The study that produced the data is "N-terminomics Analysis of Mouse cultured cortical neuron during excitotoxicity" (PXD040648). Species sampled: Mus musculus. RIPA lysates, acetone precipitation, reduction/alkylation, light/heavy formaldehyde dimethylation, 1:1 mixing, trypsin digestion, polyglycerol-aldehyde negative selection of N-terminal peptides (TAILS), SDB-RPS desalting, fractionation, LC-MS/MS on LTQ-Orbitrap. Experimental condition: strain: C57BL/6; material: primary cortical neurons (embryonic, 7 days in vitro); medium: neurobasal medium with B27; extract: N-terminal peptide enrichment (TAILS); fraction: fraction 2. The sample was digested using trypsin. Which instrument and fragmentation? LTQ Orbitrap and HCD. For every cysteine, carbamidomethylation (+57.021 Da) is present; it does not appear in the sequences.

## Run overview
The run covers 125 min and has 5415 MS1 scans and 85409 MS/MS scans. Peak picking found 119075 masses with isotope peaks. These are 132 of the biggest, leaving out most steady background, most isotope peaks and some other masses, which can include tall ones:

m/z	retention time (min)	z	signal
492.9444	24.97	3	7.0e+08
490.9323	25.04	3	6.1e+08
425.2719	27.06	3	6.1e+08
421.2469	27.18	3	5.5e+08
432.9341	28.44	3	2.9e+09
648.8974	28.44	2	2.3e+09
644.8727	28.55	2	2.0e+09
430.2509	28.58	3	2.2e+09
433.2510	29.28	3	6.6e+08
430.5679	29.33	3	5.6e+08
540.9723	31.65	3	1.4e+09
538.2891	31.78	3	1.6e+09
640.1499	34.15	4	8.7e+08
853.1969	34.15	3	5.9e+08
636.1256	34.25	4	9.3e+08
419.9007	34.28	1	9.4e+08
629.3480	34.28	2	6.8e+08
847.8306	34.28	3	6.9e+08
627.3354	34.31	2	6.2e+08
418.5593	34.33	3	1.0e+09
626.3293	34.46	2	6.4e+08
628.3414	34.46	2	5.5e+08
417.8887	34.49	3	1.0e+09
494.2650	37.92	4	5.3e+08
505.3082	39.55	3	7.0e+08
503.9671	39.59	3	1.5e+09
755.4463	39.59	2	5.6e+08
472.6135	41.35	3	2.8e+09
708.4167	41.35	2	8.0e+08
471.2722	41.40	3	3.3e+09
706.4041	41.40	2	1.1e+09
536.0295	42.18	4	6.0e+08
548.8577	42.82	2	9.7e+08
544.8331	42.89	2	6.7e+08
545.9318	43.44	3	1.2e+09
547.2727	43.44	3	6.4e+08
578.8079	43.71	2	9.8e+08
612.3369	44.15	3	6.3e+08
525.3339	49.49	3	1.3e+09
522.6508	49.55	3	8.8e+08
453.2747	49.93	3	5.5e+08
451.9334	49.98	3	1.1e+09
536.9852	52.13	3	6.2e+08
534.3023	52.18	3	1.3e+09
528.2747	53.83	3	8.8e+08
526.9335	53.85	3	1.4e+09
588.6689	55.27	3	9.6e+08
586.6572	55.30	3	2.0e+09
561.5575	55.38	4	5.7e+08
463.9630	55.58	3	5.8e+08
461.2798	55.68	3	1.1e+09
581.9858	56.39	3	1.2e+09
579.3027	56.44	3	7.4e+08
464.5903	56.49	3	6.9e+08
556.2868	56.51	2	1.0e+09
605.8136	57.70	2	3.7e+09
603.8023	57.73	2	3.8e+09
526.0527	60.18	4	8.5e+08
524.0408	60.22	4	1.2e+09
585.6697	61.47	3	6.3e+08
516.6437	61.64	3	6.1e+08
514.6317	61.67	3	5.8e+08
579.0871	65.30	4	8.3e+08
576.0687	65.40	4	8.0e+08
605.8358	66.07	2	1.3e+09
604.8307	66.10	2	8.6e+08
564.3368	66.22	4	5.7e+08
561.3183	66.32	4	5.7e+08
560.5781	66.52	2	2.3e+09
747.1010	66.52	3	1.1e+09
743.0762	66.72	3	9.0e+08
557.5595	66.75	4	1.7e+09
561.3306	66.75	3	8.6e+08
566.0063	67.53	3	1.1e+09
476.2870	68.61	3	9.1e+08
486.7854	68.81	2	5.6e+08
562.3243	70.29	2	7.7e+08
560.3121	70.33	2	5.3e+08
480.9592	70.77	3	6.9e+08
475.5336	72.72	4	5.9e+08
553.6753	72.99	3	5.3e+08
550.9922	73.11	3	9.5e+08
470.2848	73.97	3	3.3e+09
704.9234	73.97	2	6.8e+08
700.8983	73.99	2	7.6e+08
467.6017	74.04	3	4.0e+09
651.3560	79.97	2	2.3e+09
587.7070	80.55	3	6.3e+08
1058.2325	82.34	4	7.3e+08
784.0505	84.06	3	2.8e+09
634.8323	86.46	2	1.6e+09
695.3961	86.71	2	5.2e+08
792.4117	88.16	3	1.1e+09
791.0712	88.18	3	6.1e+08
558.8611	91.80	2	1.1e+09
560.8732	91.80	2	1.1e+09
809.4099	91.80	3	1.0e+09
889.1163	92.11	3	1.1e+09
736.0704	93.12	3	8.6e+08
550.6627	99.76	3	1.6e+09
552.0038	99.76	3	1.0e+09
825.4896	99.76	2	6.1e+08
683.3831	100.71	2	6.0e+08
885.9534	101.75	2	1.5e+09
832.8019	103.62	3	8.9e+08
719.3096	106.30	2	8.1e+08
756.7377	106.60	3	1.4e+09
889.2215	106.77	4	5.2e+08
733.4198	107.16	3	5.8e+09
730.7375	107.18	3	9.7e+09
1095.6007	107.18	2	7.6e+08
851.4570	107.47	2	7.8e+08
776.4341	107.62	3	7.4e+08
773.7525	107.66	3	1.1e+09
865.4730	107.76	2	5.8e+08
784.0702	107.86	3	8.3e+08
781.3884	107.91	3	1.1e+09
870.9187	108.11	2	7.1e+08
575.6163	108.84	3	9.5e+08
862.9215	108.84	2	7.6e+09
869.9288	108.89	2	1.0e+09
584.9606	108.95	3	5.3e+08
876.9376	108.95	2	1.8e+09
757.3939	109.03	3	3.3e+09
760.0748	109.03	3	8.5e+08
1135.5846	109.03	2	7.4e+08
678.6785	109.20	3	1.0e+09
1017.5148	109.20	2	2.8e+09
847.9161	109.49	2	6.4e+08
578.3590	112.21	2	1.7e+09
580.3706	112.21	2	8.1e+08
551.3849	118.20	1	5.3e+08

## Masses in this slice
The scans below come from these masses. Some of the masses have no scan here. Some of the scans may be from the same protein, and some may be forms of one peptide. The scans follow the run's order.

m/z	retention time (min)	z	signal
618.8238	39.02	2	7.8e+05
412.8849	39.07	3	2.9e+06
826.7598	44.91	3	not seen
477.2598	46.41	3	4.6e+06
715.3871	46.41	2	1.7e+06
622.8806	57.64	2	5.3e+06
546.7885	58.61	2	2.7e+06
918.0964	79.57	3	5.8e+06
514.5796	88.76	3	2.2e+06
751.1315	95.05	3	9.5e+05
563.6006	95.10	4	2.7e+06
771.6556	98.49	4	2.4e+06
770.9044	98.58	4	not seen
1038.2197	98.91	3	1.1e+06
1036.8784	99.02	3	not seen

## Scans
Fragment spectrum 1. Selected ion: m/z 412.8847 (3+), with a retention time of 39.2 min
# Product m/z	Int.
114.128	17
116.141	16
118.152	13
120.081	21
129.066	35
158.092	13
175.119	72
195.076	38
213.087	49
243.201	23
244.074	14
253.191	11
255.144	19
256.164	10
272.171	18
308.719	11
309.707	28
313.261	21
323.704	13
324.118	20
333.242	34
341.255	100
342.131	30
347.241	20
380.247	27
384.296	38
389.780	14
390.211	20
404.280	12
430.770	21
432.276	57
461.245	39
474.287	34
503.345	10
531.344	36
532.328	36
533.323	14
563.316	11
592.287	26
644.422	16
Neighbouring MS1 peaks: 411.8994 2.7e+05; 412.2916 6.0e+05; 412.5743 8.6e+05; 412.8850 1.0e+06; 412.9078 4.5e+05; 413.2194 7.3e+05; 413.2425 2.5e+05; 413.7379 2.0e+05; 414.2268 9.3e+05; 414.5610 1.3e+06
First choice: ECSTAK(me2)FIPR
Reliability: highly likely, 85%
Not ruled out: none of these - less likely, 15%
Interpreted peaks: 175.119 is y1, 532.328 is y4, 474.287 is y8^2, 380.247 is y6^2, 120.081 is immonium F, 430.770 is y7^2, 255.144 is y2-NH3, 272.171 is y2, 158.092 is y1-NH3

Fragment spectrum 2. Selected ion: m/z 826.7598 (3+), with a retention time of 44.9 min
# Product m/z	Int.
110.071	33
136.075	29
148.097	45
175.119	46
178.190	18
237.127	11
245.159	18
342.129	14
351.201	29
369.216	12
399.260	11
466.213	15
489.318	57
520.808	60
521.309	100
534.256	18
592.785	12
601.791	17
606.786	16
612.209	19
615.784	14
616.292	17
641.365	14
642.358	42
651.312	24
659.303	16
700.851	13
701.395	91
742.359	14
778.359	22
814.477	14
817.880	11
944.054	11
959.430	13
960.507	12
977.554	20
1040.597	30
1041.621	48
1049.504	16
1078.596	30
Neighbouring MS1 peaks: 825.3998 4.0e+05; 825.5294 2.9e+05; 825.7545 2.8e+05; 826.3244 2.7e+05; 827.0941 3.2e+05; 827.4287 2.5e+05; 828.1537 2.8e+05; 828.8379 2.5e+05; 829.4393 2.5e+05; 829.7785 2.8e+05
First choice: ATVHDNK(me2)DGTYAVTYIPDK(me2)TGR
Reliability: less likely, 35%
Not ruled out: none of these - more likely than not, 65%
Interpreted peaks: 701.395 is y6, 489.318 is y4, 175.119 is y1, 110.071 is immonium H, 1078.596 is y9, 351.201 is y6^2, 136.075 is immonium Y, 651.312 is b12^2, 977.554 is y8, 534.256 is b10^2, 245.159 is y4^2, 606.786 is b11-H2O^2, 1049.504 is b10-H2O, 615.784 is b11^2, 742.359 is b14-H2O^2, 814.477 is y7, 700.851 is b13^2, 960.507 is y8-NH3, 369.216 is internal PDK(me2)

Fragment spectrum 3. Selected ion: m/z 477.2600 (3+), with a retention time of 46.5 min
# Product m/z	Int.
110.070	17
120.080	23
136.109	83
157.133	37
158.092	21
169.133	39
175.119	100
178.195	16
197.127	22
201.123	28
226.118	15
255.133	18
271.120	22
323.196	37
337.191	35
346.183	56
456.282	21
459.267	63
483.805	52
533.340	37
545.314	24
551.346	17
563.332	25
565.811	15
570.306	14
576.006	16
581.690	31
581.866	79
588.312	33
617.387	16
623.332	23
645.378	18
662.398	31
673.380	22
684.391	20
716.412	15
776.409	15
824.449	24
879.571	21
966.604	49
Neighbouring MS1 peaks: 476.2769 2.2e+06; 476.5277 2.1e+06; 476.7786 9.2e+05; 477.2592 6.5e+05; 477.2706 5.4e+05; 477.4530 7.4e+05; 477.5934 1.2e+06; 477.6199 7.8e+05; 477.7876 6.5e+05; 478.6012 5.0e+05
First choice: ALDK(me2)LDGTEINGR
Reliability: highly likely, 90%
Interpreted peaks: 175.119 is y1, 459.267 is y4, 346.183 is y3, 157.133 is a2, 588.312 is y5, 824.449 is b8-H2O, 623.332 is y11^2, 456.282 is b4, 158.092 is y1-NH3, 684.391 is b6, 565.811 is y10^2

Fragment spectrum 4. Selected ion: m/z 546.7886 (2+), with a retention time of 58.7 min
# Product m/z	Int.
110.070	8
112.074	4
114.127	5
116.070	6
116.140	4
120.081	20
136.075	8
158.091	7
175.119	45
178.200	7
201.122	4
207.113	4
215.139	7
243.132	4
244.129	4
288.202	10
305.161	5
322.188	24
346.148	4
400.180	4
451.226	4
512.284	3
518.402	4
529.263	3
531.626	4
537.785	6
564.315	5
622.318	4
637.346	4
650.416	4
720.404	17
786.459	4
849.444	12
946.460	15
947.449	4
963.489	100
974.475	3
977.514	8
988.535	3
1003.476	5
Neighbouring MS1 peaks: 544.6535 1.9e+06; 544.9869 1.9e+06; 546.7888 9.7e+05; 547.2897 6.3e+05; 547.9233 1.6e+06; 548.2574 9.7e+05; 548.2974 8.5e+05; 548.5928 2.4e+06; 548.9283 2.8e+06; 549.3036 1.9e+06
First choice: (me2)-TNEGVIEFR
Reliability: highly likely, 90%
Interpreted peaks: 963.489 is y8, 175.119 is y1, 322.188 is y2, 120.081 is immonium F, 720.404 is y6, 946.460 is y8-NH3, 849.444 is y7, 158.091 is y1-NH3, 215.139 is internal IE-CO, 537.785 is precursor-H2O^2, 305.161 is y2-NH3, 564.315 is y4, 451.226 is y3, 244.129 is b2, 400.180 is internal NEGV, 243.132 is internal IE, 529.263 is b5

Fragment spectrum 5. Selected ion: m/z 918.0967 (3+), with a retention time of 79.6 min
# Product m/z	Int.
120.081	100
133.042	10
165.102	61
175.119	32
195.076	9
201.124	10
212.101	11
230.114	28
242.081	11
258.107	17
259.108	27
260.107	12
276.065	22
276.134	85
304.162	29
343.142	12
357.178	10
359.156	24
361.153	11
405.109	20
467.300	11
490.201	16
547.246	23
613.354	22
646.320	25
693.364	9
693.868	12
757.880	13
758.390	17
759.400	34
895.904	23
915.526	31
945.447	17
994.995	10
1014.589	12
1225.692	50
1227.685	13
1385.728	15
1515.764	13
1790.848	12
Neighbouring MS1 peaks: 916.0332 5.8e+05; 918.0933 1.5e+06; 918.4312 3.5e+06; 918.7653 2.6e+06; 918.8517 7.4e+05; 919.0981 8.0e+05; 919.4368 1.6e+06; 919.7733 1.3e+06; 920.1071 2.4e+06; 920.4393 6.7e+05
First choice: FQMTQEVVCDECPNVK(me2)LVNEER
Reliability: highly likely, 90%
Interpreted peaks: 120.081 is immonium F, 276.134 is b2, 1225.692 is y10, 759.400 is y6, 175.119 is y1, 915.526 is y7, 304.162 is y2, 230.114 is internal TQ, 259.108 is b2-NH3, 646.320 is y5, 359.156 is internal TQE, 547.246 is y4, 613.354 is y10^2, 276.065 is internal CD, 405.109 is internal CDE, 945.447 is b8-H2O, 258.107 is internal QE, 1385.728 is y11, 757.880 is y12^2, 693.868 is y11^2 13C, 1014.589 is y8, 343.142 is internal QMT-H2O, 260.107 is internal QM, 361.153 is internal QMT, 212.101 is internal PN, 467.300 is internal PNVK(me2), 357.178 is internal QEV, 133.042 is immonium C(cam), 693.364 is y11^2

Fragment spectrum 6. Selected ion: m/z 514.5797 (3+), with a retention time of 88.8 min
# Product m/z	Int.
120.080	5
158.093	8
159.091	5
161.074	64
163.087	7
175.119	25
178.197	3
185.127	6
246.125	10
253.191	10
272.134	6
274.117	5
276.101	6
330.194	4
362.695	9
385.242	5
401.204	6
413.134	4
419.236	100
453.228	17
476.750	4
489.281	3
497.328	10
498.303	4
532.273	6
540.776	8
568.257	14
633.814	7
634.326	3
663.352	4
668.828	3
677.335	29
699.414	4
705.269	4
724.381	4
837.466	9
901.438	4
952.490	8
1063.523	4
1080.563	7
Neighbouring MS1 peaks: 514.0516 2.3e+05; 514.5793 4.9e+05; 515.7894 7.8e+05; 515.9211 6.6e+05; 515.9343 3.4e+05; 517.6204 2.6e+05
First choice: (me2)-CSWQDLK(me2)DFMR
Reliability: highly likely, 90%
Interpreted peaks: 419.236 is y6^2, 161.074 is a1, 677.335 is y10^2, 175.119 is y1, 453.228 is y3, 568.257 is y4, 246.125 is internal SW-CO, 362.695 is y5^2, 837.466 is y6, 952.490 is y7, 540.776 is y8^2, 158.093 is y1-NH3, 633.814 is y9^2, 276.101 is b2, 274.117 is internal SW, 120.080 is immonium F, 385.242 is internal DLK(me2), 159.091 is immonium W, 705.269 is b5, 1063.523 is y8-NH3, 476.750 is y7^2, 724.381 is y5, 668.828 is y10-NH3^2

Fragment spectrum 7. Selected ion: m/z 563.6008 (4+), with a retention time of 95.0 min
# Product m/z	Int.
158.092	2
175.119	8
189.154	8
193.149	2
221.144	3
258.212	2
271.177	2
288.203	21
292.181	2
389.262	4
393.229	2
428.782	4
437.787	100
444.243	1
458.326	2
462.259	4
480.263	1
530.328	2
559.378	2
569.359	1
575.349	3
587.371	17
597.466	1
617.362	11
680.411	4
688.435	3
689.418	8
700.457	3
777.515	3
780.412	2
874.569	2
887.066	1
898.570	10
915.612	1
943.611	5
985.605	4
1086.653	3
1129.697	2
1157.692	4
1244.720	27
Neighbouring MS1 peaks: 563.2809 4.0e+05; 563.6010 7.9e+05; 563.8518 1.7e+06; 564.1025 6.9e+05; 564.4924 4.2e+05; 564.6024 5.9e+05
First choice: (me2+4)-TSATSPIILK(me2+4)WDPK(me2+4)SLEIR
Reliability: highly likely, 90%
Interpreted peaks: 437.787 is y7^2, 288.203 is y2, 587.371 is internal PK(me2+4)SLE, 617.362 is y5, 689.418 is b12^2, 175.119 is y1, 389.262 is y6^2, 680.411 is b12-H2O^2, 428.782 is y7-H2O^2, 575.349 is internal LK(me2+4)WD, 221.144 is b2, 777.515 is y6, 700.457 is internal PK(me2+4)SLEI, 292.181 is b3, 193.149 is a2, 393.229 is b4, 874.569 is y7, 458.326 is internal PK(me2+4)SL, 258.212 is internal PK(me2+4), 158.092 is y1-NH3, 530.328 is y4, 271.177 is y2-NH3, 480.263 is b5, 597.466 is internal PIILK(me2+4)

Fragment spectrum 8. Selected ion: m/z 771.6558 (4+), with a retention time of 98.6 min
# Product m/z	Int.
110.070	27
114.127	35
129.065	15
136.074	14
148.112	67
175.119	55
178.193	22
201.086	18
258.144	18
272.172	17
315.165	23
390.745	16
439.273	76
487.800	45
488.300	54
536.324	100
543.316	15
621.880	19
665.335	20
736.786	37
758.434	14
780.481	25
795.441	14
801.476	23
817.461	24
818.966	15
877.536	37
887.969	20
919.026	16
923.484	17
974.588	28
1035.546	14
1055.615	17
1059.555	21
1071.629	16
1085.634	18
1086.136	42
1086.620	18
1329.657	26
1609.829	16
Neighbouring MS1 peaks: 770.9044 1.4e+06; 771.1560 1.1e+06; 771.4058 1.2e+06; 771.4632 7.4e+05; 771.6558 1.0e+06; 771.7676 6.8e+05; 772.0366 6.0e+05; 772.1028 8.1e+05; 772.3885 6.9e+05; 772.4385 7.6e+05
First choice: SGLGVGEPGPLGGSAAGESQ(deam)MGLPPPPAALRPR at M+2
Reliability: more likely than not, 75%
Not ruled out: SGLGVGEPGPLGGSAAGESQMGLPPPPAALRPR at M+3 - less likely, 15%
Either deamidation, or the instrument picked a heavier isotope.
Interpreted peaks under the best match: 536.324 is y10^2, 439.273 is y8^2, 175.119 is y1, 488.300 is y9^2 13C, 487.800 is y9^2, 877.536 is y8, 974.588 is y9, 780.481 is y7, 315.165 is b4, 887.969 is y17^2, 258.144 is b3, 272.172 is y2, 923.484 is y18^2, 1071.629 is y10, 390.745 is y7^2, 129.065 is internal AG

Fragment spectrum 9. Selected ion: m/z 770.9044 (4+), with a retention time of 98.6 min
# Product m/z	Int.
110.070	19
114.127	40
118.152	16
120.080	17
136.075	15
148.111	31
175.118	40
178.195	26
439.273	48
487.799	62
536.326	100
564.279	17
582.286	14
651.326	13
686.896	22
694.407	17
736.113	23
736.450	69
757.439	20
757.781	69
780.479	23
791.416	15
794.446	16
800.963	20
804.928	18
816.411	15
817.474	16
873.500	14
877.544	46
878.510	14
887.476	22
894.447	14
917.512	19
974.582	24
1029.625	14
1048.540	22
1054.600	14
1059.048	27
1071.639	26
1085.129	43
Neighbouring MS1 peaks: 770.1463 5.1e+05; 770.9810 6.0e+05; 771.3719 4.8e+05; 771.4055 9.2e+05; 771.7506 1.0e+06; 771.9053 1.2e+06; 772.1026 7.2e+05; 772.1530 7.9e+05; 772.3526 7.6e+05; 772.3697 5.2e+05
First choice: SGLGVGEPGPLGGSAAGESQMGLPPPPAALRPR
Reliability: highly likely, 90%
Interpreted peaks: 536.326 is y10^2, 487.799 is y9^2, 439.273 is y8^2, 877.544 is y8, 175.118 is y1, 1059.048 is y22^2, 1071.639 is y10, 974.582 is y9, 780.479 is y7, 686.896 is y13^2, 887.476 is y17^2, 794.446 is y15^2, 582.286 is b7-H2O, 1054.600 is y10-NH3

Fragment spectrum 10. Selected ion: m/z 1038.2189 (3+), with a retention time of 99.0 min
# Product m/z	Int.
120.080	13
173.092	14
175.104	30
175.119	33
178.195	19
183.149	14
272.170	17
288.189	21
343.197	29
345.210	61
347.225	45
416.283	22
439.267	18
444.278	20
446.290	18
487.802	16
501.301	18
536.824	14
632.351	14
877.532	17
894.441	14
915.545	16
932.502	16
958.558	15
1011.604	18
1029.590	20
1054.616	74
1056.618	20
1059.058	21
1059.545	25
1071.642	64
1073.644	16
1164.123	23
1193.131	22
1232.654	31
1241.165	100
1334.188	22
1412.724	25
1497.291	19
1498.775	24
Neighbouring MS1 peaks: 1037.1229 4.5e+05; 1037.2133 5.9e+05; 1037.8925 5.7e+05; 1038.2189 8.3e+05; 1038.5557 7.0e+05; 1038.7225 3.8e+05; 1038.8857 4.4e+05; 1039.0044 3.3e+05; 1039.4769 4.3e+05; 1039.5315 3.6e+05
First choice: (me2+4)-SGLGVGEPGPLGGSAAGESQMGLPPPPAALRPR
Reliability: about even, 40%
Not ruled out: none of these - about even, 60%
Interpreted peaks: 1241.165 is y26^2, 1054.616 is y10-NH3, 1071.642 is y10, 347.225 is b4, 175.119 is y1, 1232.654 is y26-NH3^2, 1412.724 is b31-NH3^2, 1164.123 is y24^2, 1334.188 is y28^2, 1059.058 is y22^2, 1497.291 is y32^2, 446.290 is b5, 439.267 is y8^2, 877.532 is y8, 272.170 is y2, 487.802 is y9^2, 632.351 is b7

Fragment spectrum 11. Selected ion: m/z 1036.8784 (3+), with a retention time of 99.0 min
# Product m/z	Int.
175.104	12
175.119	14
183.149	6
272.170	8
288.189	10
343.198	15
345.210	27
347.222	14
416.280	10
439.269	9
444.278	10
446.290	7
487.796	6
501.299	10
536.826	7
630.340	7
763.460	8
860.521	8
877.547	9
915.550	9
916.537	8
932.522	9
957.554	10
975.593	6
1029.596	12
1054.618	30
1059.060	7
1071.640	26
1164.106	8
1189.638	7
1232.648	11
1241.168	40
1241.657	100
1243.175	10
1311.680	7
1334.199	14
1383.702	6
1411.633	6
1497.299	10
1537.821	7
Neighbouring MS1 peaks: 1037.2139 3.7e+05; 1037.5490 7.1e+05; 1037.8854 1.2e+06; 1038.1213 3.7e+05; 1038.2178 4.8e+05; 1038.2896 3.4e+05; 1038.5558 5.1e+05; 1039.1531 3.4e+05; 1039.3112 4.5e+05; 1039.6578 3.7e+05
First choice: (me2)-SGLGVGEPGPLGGSAAGESQMGLPPPPAALRPR
Reliability: about even, 40%
Not ruled out: none of these - about even, 60%
Interpreted peaks: 1241.168 is y26^2, 1054.618 is y10-NH3, 1071.640 is y10, 343.198 is b4, 1334.199 is y28^2, 175.119 is y1, 1232.648 is y26-NH3^2, 1497.299 is y32^2, 957.554 is y9-NH3, 439.269 is y8^2, 877.547 is y8, 763.460 is y7-NH3, 272.170 is y2, 1164.106 is y24^2, 860.521 is y8-NH3, 1059.060 is y22^2, 487.796 is y9^2, 1383.702 is y29^2

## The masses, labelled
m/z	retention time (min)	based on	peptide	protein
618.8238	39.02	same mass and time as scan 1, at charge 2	ECSTAK(me2)FIPR	Flnb
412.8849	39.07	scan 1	ECSTAK(me2)FIPR	Flnb
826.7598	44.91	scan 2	ATVHDNK(me2)DGTYAVTYIPDK(me2)TGR (only a guess)	Flnb, if the peptide is right
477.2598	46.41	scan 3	ALDK(me2)LDGTEINGR	Srsf6
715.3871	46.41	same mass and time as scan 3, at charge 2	ALDK(me2)LDGTEINGR	Srsf6
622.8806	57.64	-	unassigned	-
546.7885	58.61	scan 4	(me2)-TNEGVIEFR	Srsf6
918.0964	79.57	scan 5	FQMTQEVVCDECPNVK(me2)LVNEER	Dnajb11
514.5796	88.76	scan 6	(me2)-CSWQDLK(me2)DFMR	Srsf6
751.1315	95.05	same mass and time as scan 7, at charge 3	(me2+4)-TSATSPIILK(me2+4)WDPK(me2+4)SLEIR	Ctnna2
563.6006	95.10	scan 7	(me2+4)-TSATSPIILK(me2+4)WDPK(me2+4)SLEIR	Ctnna2
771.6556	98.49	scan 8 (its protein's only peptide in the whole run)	SGLGVGEPGPLGGSAAGESQ(deam)MGLPPPPAALRPR at M+2 (uncertain)	Gipc1 (rests on one peptide)
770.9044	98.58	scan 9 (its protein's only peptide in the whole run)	SGLGVGEPGPLGGSAAGESQMGLPPPPAALRPR	Gipc1 (rests on one peptide)
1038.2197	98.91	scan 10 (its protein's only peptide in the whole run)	(me2+4)-SGLGVGEPGPLGGSAAGESQMGLPPPPAALRPR (only a guess)	Gipc1, if the peptide is right (rests on one peptide)
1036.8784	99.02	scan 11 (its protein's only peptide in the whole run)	(me2)-SGLGVGEPGPLGGSAAGESQMGLPPPPAALRPR (only a guess)	Gipc1, if the peptide is right (rests on one peptide)

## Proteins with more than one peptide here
- Scans 3, 4 and 6: 3 peptides of Serine/arginine-rich splicing factor 6 (Srsf6, Q3TWW8). These scans cover residues 121-131, 146-154 and 162-174 of its 339 residues.